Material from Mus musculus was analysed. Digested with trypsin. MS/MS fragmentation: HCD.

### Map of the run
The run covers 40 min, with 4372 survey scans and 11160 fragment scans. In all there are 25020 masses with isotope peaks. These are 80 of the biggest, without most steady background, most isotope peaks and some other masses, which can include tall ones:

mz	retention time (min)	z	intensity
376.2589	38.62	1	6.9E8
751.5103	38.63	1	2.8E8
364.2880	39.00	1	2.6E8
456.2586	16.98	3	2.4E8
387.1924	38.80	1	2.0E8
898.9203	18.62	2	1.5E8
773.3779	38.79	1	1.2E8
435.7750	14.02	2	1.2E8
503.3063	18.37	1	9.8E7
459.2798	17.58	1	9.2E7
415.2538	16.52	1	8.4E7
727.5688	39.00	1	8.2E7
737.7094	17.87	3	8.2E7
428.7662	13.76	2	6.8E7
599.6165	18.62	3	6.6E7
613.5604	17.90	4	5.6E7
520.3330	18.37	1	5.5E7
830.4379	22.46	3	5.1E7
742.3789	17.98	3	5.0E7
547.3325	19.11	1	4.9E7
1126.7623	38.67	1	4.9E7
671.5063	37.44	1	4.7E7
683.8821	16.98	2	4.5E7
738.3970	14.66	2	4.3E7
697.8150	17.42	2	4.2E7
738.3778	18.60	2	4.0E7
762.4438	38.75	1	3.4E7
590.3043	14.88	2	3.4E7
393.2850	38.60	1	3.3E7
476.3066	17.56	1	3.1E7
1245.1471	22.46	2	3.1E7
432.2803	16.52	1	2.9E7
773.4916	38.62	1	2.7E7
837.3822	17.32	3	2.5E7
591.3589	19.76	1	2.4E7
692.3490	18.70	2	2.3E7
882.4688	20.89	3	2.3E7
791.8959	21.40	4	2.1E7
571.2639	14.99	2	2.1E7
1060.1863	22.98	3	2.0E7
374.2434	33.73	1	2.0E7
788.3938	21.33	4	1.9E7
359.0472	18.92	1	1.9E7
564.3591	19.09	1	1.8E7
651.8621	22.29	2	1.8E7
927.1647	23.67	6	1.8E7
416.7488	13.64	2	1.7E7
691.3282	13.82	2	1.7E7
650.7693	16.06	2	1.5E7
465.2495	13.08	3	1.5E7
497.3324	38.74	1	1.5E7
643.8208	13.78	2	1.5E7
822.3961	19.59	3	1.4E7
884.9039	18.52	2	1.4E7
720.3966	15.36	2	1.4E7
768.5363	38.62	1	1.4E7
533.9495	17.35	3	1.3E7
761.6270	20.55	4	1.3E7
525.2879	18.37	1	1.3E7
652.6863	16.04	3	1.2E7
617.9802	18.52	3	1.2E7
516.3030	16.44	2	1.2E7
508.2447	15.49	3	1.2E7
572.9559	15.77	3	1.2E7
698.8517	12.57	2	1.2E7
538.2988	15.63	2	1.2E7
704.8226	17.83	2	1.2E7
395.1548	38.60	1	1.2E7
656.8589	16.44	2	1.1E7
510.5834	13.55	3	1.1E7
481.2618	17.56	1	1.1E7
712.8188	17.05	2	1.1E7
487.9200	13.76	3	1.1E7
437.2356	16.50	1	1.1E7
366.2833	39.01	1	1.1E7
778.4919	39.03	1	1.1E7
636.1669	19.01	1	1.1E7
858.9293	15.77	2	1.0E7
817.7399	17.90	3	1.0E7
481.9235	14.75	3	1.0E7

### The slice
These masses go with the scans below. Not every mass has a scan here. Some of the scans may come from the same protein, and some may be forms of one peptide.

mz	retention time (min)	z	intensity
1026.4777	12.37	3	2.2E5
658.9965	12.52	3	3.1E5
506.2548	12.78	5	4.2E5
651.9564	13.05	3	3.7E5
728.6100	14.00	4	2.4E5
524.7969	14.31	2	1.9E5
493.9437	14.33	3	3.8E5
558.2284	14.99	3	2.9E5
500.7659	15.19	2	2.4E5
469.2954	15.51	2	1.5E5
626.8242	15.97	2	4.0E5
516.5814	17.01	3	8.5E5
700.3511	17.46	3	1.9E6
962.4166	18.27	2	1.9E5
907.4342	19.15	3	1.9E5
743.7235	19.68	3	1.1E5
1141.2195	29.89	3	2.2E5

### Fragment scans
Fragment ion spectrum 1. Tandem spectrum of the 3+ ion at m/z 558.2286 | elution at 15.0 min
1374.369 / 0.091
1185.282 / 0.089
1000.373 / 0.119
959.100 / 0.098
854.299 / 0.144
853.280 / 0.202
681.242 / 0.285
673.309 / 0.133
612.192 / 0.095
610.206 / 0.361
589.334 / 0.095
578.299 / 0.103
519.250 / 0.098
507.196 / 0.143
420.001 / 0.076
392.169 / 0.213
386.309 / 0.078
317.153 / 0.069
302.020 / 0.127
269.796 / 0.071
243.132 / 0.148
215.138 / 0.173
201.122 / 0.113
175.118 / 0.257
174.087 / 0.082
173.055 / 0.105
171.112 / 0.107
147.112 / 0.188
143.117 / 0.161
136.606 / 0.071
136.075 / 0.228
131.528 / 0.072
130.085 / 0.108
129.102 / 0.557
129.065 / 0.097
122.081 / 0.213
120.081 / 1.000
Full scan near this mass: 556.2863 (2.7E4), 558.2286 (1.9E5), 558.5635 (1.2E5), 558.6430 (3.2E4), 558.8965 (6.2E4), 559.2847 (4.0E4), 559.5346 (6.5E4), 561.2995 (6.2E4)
Sequence: NSDKDIFGDACDNCR
Probability correct: 0.99
Source protein: Thrombospondin-4 (Thbs4, Q9Z1T2)
Peaks accounted for: 120.08 (immonium F); 173.06 (int GD); 174.09 (a2); 175.12 (y1); 392.17 (y3); 507.20 (y4); 610.21 (y5); 673.31 (b6); 681.24 (y6)

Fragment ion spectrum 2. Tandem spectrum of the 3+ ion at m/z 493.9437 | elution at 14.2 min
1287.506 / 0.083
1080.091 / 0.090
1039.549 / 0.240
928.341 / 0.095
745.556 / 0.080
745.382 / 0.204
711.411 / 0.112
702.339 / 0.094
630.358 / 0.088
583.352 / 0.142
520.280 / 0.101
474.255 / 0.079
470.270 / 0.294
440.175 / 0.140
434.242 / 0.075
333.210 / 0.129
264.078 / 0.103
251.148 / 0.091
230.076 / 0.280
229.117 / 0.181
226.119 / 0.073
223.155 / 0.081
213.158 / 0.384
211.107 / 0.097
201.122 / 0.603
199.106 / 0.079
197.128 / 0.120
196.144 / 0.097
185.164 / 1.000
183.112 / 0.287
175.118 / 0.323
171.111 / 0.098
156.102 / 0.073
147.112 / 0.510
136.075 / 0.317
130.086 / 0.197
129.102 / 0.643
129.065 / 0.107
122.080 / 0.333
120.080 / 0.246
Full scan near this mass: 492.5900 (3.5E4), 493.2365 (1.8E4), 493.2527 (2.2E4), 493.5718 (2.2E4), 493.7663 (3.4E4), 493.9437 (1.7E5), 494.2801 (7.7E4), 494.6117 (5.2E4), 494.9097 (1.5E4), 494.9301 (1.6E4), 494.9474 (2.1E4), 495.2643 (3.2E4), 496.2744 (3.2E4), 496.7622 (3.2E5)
Sequence: LVEVGGDVQLHSVK
Probability correct: 0.99
Source protein: Galectin (Lgals7, Q9CRB1)
Peaks accounted for: 129.10 (y1-H2O); 130.09 (y1-NH3); 147.11 (y1); 185.16 (a2); 213.16 (b2); 230.08 (int GGD); 333.21 (y3); 470.27 (y4); 520.28 (y10(2+)); 583.35 (y5); 711.41 (y6); 1039.55 (y10)

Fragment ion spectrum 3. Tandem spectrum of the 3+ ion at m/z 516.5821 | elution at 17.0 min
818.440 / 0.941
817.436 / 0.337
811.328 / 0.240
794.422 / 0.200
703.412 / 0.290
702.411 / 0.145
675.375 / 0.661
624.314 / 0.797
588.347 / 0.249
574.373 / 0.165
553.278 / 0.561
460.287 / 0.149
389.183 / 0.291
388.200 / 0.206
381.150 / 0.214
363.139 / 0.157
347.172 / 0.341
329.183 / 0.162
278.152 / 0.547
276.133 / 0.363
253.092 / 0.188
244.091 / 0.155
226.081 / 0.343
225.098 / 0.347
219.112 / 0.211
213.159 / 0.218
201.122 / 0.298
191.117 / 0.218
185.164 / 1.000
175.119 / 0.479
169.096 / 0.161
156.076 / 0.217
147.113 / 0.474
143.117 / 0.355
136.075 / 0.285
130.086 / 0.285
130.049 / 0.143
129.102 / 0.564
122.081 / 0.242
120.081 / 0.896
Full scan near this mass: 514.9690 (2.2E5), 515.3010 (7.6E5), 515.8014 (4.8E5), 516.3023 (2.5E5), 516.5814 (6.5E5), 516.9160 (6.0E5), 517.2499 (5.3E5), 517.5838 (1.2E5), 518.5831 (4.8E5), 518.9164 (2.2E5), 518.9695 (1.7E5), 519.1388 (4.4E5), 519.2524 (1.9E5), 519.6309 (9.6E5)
Sequence: LN[Deamidated]HQMEGLAFQMK
Probability correct: 0.70
Also possible: LNHQ[Deamidated]MEGLAFQMK 0.20
Too few site-determining ions to place the modification firmly.
Source protein: Apolipoprotein A-IV (Apoa4, P06728)
Peaks accounted for under the best match: 120.08 (immonium F); 129.10 (y1-H2O); 130.09 (y1-NH3); 147.11 (y1); 201.12 (a2); 278.15 (y2); 347.17 (int AFQ); 381.15 (int N[Deamidated]HQ); 388.20 (y3-H2O); 389.18 (y3-NH3); 553.28 (y4); 624.31 (y5); 794.42 (y7); 811.33 (b7)

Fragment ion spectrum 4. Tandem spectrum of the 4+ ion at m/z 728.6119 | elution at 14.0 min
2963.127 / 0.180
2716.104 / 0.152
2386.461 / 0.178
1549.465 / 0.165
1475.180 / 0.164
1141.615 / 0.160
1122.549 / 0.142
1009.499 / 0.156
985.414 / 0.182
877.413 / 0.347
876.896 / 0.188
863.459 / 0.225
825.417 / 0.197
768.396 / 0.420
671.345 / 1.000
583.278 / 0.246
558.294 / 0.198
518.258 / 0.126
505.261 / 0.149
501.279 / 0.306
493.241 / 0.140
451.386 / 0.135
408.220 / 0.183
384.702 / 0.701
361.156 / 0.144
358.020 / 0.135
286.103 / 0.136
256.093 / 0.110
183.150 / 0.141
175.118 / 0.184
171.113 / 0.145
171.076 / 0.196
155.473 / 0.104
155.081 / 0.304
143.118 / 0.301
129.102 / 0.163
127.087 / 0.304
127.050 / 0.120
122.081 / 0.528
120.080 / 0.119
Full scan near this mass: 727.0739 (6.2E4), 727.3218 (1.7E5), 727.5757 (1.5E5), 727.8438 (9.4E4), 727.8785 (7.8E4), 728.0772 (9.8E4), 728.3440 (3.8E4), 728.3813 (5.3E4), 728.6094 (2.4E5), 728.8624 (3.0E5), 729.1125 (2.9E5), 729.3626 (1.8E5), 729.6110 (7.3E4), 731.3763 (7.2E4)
Sequence: GLTGPIGPP[Oxidation]GP[Oxidation]AGAP[Oxidation]GDKGEAGPSGPP[Oxidation]GPTGAR
Probability correct: 0.20
Also possible: GLTGPIGP[Oxidation]P[Oxidation]GPAGAP[Oxidation]GDKGEAGPSGPP[Oxidation]GPTGAR 0.05
Too few site-determining ions to place the modification firmly.
Source protein: Collagen alpha-1(I) chain (Col1a1, P11087), if the peptide is right
Peaks accounted for under the best match: 127.09 (int GP-CO); 143.12 (a2); 155.08 (int GP); 171.08 (int P[Oxidation]G); 171.11 (b2); 175.12 (y1); 286.10 (int P[Oxidation]GD); 384.70 (y8(2+)); 408.22 (b5-H2O); 501.28 (y5); 505.26 (y11(2+)); 558.29 (y6); 671.35 (y7); 768.40 (y8); 825.42 (y9); 863.46 (b10); 1009.50 (y11)

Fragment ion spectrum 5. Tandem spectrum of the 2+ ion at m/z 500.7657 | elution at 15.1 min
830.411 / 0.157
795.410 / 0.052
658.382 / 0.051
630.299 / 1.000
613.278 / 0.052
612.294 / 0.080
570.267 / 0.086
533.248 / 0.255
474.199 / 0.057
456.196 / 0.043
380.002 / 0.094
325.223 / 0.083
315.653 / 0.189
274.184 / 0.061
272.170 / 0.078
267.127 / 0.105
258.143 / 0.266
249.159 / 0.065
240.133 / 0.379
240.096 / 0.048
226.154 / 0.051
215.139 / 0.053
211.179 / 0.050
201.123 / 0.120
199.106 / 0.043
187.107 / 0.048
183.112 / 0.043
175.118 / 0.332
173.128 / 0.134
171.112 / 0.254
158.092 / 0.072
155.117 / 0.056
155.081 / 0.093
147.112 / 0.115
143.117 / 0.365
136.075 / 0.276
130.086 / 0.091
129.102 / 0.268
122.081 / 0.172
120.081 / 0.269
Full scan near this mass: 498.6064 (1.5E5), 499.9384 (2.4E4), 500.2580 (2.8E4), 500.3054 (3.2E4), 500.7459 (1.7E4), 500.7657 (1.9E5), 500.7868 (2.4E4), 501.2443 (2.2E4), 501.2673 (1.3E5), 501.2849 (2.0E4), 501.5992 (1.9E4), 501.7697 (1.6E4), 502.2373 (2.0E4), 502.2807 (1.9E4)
Sequence: GLSLPPACSR
Probability correct: 0.98
Source protein: Creatine kinase S-type, mitochondrial (Ckmt2, Q6P8J7)
Peaks accounted for: 143.12 (a2); 158.09 (y1-NH3); 171.11 (b2); 173.13 (int LS-CO); 175.12 (y1); 183.11 (int LS-H2O); 201.12 (int LS); 240.13 (b3-H2O); 258.14 (b3); 267.13 (y5(2+)); 315.65 (y6(2+)); 533.25 (y5); 612.29 (y6-H2O); 613.28 (y6-NH3); 630.30 (y6); 830.41 (y8)

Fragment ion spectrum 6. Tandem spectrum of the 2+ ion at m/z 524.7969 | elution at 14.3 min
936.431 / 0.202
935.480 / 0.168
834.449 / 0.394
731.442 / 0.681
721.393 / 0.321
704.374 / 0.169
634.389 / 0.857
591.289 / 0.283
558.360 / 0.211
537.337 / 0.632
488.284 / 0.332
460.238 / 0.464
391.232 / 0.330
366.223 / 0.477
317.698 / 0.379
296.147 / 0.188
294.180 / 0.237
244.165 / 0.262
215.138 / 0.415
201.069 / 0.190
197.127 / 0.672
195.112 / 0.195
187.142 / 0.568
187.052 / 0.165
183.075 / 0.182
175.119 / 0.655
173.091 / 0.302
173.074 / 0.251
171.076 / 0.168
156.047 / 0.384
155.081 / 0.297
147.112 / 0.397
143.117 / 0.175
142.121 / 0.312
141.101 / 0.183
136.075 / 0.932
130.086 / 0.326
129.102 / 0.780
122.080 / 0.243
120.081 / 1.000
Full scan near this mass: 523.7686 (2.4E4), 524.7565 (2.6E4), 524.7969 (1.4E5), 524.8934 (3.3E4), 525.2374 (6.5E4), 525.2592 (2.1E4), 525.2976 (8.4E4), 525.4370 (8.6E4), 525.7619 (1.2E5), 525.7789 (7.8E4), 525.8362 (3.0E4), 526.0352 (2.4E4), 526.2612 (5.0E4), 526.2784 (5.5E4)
Sequence: ITCPPPPVPK
Probability correct: 0.99
Source protein: Beta-2-glycoprotein 1 (Apoh, Q01339)
Peaks accounted for: 129.10 (y1-H2O); 130.09 (y1-NH3); 147.11 (y1); 173.07 (int CP-CO); 187.14 (a2); 195.11 (int PP); 197.13 (b2-H2O); 201.07 (int CP); 215.14 (b2); 244.17 (y2); 294.18 (int PPV); 317.70 (y6(2+)); 366.22 (y7(2+)); 391.23 (int PPPV); 488.28 (int PPPPV); 537.34 (y5); 591.29 (b6-H2O); 634.39 (y6); 731.44 (y7); 834.45 (y8)

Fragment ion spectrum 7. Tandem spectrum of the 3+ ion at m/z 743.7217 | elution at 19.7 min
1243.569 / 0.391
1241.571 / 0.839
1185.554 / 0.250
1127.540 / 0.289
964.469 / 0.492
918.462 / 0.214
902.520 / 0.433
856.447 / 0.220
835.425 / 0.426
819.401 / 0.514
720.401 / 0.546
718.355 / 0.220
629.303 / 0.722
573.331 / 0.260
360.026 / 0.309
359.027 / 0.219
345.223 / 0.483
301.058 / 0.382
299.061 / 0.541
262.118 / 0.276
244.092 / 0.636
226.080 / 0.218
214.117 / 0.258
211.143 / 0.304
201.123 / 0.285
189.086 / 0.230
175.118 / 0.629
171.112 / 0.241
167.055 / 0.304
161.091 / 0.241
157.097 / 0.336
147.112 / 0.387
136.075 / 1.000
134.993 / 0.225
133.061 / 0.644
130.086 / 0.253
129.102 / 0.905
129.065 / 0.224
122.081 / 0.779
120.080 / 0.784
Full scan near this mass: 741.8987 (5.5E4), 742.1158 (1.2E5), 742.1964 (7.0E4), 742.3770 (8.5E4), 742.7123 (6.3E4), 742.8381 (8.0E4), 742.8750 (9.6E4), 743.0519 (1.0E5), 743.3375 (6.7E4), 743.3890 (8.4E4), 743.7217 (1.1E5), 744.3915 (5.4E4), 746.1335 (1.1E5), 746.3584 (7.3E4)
Sequence: GVVNFAVVITDGHVTGSPCGGIK with an M+2 precursor
Probability correct: 0.40
Also possible: GVVN[Deamidated]FAVVITDGHVTGSPCGGIK with an M+1 precursor 0.20
The 1 Da shift has two readings: isotope or deamidation.
Source protein: Collagen alpha-2(VI) chain (Col6a2, Q02788), if the peptide is right
Peaks accounted for under the best match: 120.08 (immonium F); 129.10 (a2); 130.09 (y1-NH3); 147.11 (y1); 157.10 (b2); 718.36 (y8); 819.40 (y9); 918.46 (y10)

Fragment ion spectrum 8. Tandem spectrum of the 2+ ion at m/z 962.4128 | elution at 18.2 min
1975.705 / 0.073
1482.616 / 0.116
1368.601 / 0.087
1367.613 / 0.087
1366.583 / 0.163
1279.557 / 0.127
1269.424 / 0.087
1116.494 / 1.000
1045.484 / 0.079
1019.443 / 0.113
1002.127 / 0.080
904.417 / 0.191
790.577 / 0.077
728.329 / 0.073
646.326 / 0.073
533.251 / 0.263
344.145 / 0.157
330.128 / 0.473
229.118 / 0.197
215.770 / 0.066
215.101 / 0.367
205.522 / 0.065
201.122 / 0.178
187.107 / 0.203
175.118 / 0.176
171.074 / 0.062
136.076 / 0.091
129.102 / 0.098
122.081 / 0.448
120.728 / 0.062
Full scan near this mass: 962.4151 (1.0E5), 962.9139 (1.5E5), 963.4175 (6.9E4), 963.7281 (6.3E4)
Sequence: DVDIDSYPDEELPCSAR
Probability correct: 0.90
Source protein: Thrombospondin-4 (Thbs4, Q9Z1T2)
Peaks accounted for: 136.08 (immonium Y); 175.12 (y1); 187.11 (a2); 201.12 (int DI-CO); 215.10 (b2); 229.12 (int DI); 330.13 (b3); 344.15 (int DID); 533.25 (y5); 646.33 (y6); 904.42 (y8); 1019.44 (y9); 1116.49 (y10); 1279.56 (y11); 1366.58 (y12)

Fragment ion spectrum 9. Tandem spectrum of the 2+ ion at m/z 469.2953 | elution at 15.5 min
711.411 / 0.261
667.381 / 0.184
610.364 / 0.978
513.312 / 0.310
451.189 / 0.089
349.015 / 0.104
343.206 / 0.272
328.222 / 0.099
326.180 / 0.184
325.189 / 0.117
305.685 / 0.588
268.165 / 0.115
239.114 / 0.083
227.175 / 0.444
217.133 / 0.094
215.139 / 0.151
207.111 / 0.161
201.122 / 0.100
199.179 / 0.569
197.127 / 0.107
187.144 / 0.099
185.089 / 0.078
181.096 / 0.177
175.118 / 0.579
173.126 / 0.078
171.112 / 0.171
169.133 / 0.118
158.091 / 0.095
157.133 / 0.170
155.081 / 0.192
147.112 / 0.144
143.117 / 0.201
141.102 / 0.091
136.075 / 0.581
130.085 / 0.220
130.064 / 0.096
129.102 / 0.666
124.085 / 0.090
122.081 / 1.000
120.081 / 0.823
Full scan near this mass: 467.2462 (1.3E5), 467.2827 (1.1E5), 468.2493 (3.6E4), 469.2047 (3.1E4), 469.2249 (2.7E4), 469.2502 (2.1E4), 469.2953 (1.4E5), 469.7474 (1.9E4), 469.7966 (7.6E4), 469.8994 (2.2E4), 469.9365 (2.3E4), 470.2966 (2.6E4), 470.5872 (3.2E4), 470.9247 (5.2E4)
Sequence: LLTPGLPAR
Probability correct: 0.99
Source protein: Growth/differentiation factor 10 (Gdf10, P97737)
Peaks accounted for: 143.12 (int GL-CO); 155.08 (int PG); 158.09 (y1-NH3); 171.11 (int GL); 175.12 (y1); 187.14 (int LT-CO); 197.13 (int LT-H2O); 199.18 (a2); 215.14 (int LT); 227.18 (b2); 268.17 (int PGL); 305.69 (y6(2+)); 326.18 (y3-NH3); 328.22 (b3); 343.21 (y3); 513.31 (y5); 610.36 (y6); 711.41 (y7)

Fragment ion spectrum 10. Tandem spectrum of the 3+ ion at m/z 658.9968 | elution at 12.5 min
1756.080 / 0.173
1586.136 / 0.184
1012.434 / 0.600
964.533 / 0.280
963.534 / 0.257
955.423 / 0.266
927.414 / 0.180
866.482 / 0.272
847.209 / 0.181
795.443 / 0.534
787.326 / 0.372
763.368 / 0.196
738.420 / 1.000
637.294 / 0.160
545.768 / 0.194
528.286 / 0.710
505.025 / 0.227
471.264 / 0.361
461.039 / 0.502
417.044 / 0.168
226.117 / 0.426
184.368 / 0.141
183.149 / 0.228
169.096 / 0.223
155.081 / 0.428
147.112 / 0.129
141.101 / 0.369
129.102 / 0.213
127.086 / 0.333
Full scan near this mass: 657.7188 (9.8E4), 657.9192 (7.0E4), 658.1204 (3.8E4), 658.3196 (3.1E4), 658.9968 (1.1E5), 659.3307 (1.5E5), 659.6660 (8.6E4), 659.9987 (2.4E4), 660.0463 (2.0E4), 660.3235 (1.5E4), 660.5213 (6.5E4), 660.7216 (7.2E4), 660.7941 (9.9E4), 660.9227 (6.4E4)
Sequence: NGDRGETGPAGPAGPIGPAGAR
Probability correct: 0.90
Source protein: Collagen alpha-1(I) chain (Col1a1, P11087)
Peaks accounted for: 127.09 (int GP-CO); 141.10 (int PA-CO); 155.08 (int GP); 169.10 (int PA); 226.12 (int GPA); 471.26 (y5); 528.29 (y6); 738.42 (y8); 787.33 (b8); 795.44 (y9); 866.48 (y10); 955.42 (b10); 963.53 (y11); 964.53 (y11 M+1); 1012.43 (b11)

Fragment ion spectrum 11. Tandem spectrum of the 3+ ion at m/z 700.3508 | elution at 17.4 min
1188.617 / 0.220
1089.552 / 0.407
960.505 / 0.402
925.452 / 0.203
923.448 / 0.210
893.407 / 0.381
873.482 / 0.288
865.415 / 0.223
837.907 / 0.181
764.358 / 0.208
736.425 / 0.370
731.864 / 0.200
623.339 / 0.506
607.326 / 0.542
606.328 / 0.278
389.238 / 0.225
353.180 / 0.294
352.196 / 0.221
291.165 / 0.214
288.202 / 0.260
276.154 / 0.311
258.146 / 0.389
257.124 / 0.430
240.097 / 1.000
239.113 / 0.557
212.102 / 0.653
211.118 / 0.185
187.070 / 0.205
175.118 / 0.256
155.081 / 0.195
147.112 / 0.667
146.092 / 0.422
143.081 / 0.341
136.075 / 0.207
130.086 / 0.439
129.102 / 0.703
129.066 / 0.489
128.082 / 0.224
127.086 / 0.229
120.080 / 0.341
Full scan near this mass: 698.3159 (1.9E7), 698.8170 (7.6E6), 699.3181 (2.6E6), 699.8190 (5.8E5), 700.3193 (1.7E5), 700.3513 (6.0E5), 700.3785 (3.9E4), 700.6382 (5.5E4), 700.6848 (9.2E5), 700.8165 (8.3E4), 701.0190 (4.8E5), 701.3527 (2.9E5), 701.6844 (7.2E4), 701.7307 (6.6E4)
Sequence: QQLGPNSGEVESHLSFLEK
Probability correct: 0.99
Source protein: Apolipoprotein A-IV (Apoa4, P06728)
Peaks accounted for: 120.08 (immonium F); 127.09 (int GP-CO); 129.10 (y1-H2O); 130.09 (y1-NH3); 147.11 (y1); 155.08 (int GP); 187.07 (int GE); 212.10 (int PN); 239.11 (b2-H2O); 240.10 (b2-NH3); 257.12 (b2); 258.15 (y2-H2O); 276.15 (y2); 352.20 (b3-H2O); 353.18 (b3-NH3); 389.24 (y3); 623.34 (y5); 736.43 (y6); 764.36 (b8-H2O); 865.42 (y16(2+)); 873.48 (y7); 893.41 (b9-H2O); 960.51 (y8); 1089.55 (y9); 1188.62 (y10)

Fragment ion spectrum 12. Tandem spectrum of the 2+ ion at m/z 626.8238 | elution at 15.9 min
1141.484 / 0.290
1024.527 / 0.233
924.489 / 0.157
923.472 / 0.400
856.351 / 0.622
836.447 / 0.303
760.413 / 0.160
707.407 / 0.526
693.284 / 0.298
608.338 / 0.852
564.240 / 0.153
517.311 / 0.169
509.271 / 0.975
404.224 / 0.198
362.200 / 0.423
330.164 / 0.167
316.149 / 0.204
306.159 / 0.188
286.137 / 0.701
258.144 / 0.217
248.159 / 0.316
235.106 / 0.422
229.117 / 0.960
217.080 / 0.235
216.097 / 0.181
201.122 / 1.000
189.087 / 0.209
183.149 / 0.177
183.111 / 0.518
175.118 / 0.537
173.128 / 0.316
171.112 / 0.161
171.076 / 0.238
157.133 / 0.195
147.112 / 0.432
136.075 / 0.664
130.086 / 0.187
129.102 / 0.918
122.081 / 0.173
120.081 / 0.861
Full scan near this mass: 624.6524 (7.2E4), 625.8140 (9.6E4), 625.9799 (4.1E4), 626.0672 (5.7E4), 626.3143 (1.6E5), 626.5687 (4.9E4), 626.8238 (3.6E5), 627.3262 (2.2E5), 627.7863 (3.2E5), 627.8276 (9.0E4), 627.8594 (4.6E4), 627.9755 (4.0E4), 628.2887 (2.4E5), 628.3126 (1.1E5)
Sequence: LDTSEVVFNTK
Probability correct: 0.99
Source protein: Galectin (Lgals7, Q9CRB1)
Peaks accounted for: 120.08 (immonium F); 129.10 (y1-H2O); 130.09 (y1-NH3); 147.11 (y1); 171.08 (int TS-H2O); 189.09 (int TS); 201.12 (a2); 216.10 (int NT); 217.08 (int DT); 229.12 (b2); 248.16 (y2); 316.15 (int SEV); 330.16 (b3); 362.20 (y3); 509.27 (y4); 608.34 (y5); 707.41 (y6); 836.45 (y7); 923.47 (y8); 1024.53 (y9)

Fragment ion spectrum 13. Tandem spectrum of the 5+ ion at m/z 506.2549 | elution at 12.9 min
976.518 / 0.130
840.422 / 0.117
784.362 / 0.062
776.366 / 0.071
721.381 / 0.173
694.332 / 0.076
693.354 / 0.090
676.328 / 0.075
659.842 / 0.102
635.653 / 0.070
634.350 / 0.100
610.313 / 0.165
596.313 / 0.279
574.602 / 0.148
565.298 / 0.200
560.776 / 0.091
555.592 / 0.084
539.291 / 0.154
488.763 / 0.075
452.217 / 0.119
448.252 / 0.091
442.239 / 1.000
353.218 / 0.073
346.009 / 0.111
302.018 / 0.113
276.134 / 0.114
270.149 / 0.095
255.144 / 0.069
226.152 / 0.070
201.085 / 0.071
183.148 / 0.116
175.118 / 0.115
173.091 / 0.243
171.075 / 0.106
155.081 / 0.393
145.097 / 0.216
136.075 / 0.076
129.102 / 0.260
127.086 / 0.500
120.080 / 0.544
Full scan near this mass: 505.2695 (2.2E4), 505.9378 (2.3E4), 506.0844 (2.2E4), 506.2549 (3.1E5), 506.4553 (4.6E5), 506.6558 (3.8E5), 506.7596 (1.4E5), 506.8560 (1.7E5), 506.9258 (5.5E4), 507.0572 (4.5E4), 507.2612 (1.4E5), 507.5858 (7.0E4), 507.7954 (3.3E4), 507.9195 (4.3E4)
Sequence: GPVGPHGPP[Oxidation]GKDGTSGHP[Oxidation]GPIGPP[Oxidation]GPR
Probability correct: 0.35
Source protein: Collagen alpha-1(III) chain (Col3a1, P08121), if the peptide is right
Peaks accounted for: 127.09 (a2); 155.08 (b2); 171.08 (int P[Oxidation]G); 175.12 (y1); 226.15 (a3); 255.14 (y2-NH3); 270.15 (y5(2+)); 442.24 (y4); 488.76 (y10(2+)); 539.29 (y5); 555.59 (b18(3+)); 574.60 (b19(3+)); 596.31 (y6); 776.37 (b17(2+)); 976.52 (y10)

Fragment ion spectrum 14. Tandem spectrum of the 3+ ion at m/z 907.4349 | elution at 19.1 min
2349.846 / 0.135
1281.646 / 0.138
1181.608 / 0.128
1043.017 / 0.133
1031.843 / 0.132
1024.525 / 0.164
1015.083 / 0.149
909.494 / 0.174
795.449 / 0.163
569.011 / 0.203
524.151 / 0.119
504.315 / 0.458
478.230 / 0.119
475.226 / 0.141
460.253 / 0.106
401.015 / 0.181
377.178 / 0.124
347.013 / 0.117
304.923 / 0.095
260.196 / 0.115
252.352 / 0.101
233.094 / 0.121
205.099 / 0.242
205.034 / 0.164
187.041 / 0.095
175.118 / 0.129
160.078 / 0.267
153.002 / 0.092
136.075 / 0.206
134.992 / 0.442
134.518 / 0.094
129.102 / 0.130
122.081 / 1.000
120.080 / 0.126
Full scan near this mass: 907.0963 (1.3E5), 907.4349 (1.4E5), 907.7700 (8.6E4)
Sequence: MTPSGYTLDQCIQTGVDNPGHPFIK with an M+1 precursor
Probability correct: 0.90
Source protein: Creatine kinase S-type, mitochondrial (Ckmt2, Q6P8J7)
Peaks accounted for: 120.08 (immonium F); 129.10 (y1-H2O); 136.08 (immonium Y); 205.10 (a2); 233.09 (b2); 260.20 (y2); 504.32 (y4); 795.45 (y7); 909.49 (y8); 1024.53 (y9); 1281.65 (y12)

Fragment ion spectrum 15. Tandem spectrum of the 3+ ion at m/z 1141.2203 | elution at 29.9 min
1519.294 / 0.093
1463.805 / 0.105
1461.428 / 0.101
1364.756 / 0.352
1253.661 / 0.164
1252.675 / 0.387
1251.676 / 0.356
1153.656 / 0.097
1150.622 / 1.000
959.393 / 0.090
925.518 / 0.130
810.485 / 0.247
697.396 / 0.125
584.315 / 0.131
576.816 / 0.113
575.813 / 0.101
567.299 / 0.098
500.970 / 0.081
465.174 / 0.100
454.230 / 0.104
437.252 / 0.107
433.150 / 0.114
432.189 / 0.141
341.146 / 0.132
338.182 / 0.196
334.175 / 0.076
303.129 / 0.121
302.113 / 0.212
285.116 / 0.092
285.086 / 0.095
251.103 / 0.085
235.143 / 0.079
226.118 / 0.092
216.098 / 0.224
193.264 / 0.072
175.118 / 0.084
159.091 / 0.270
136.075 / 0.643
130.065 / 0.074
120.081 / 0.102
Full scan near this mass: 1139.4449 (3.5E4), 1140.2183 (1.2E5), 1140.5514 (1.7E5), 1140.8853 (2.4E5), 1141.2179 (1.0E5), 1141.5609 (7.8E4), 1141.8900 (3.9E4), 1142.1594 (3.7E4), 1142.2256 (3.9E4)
Sequence: SQSFVGEFSDLYMWDYVLTPQDILFVYR with an M+3 precursor
Probability correct: 0.90
Source protein: Serum amyloid P-component (Apcs, P12246)
Peaks accounted for: 120.08 (immonium F); 136.08 (immonium Y); 159.09 (immonium W); 175.12 (y1); 216.10 (b2); 226.12 (int PQ); 285.12 (b3-H2O); 302.11 (int WD); 303.13 (b3); 334.18 (int SFV); 338.18 (y2); 341.15 (int PQD); 432.19 (b4-H2O); 433.15 (int MWD); 437.25 (y3); 454.23 (int PQDI); 465.17 (int WDY); 567.30 (y4-NH3); 575.81 (y9(2+)); 584.32 (y4); 697.40 (y5); 810.49 (y6); 925.52 (y7); 1150.62 (y9); 1251.68 (y10); 1252.68 (y10 M+1); 1364.76 (y11); 1463.81 (y12)

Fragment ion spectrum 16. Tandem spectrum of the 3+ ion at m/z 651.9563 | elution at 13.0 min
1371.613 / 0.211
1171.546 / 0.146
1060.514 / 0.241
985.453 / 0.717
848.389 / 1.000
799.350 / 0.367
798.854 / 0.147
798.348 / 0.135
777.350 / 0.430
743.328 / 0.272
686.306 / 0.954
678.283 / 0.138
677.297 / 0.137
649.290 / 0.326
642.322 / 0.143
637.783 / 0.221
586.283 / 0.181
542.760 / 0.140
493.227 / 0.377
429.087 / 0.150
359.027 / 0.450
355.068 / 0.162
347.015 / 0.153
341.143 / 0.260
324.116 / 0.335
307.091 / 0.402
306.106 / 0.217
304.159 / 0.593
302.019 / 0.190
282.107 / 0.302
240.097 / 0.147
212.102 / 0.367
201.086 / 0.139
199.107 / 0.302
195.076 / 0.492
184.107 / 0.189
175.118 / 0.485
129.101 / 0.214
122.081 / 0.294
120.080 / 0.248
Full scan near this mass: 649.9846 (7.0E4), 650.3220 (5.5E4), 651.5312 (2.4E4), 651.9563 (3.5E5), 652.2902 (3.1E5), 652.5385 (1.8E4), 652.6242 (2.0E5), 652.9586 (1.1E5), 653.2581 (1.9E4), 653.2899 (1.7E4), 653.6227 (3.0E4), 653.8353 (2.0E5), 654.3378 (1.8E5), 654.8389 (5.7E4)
Sequence: NPEQNPCSVHAQCIEER
Probability correct: 0.99
Source protein: Thrombospondin-4 (Thbs4, Q9Z1T2)
Peaks accounted for: 175.12 (y1); 184.11 (a2); 195.08 (b2-NH3); 212.10 (b2); 304.16 (y2); 324.12 (b3-NH3); 341.14 (b3); 493.23 (y8(2+)); 542.76 (y9(2+)); 586.28 (y10(2+)); 637.78 (y11(2+)); 649.29 (y5); 677.30 (y12-H2O(2+)); 686.31 (y12(2+)); 743.33 (y13(2+)); 777.35 (y6); 798.35 (y14-H2O(2+)); 798.85 (y14-NH3(2+)); 848.39 (y7); 985.45 (y8); 1171.55 (y10); 1371.61 (y12)

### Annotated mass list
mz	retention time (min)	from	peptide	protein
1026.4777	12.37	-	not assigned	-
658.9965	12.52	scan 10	NGDRGETGPAGPAGPIGPAGAR	Col1a1
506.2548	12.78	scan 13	GPVGPHGPP[Oxidation]GKDGTSGHP[Oxidation]GPIGPP[Oxidation]GPR (only a guess)	Col3a1, if the peptide is right
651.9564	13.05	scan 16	NPEQNPCSVHAQCIEER	Thbs4
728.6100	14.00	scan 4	GLTGPIGPP[Oxidation]GP[Oxidation]AGAP[Oxidation]GDKGEAGPSGPP[Oxidation]GPTGAR (only a guess)	Col1a1, if the peptide is right
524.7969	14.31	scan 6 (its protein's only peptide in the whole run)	ITCPPPPVPK	Apoh (rests on one peptide)
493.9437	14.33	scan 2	LVEVGGDVQLHSVK	Lgals7
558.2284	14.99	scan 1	NSDKDIFGDACDNCR	Thbs4
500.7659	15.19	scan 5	GLSLPPACSR	Ckmt2
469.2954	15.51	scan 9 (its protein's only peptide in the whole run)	LLTPGLPAR	Gdf10 (rests on one peptide)
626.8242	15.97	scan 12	LDTSEVVFNTK	Lgals7
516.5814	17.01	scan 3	LN[Deamidated]HQMEGLAFQMK (site uncertain)	Apoa4
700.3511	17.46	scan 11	QQLGPNSGEVESHLSFLEK	Apoa4
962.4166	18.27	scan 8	DVDIDSYPDEELPCSAR	Thbs4
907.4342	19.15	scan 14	MTPSGYTLDQCIQTGVDNPGHPFIK with an M+1 precursor	Ckmt2
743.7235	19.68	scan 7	GVVNFAVVITDGHVTGSPCGGIK with an M+2 precursor (only a guess)	Col6a2, if the peptide is right
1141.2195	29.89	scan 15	SQSFVGEFSDLYMWDYVLTPQDILFVYR with an M+3 precursor	Apcs

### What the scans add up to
- Scans 1, 8 and 16: 3 peptides of Thrombospondin-4 (Thbs4, Q9Z1T2). These scans cover residues 428-444, 466-482 and 535-549 of its 963 residues.
- Scans 2 and 12: 2 peptides of Galectin (Lgals7, Q9CRB1). These scans cover residues 55-65 and 121-134 of its 136 residues.
- Scans 3 and 11: 2 peptides of Apolipoprotein A-IV (Apoa4, P06728). These scans cover residues 234-246 and 327-345 of its 395 residues.
- Scans 5 and 14: 2 peptides of Creatine kinase S-type, mitochondrial (Ckmt2, Q6P8J7). These scans cover residues 80-104 and 173-182 of its 419 residues.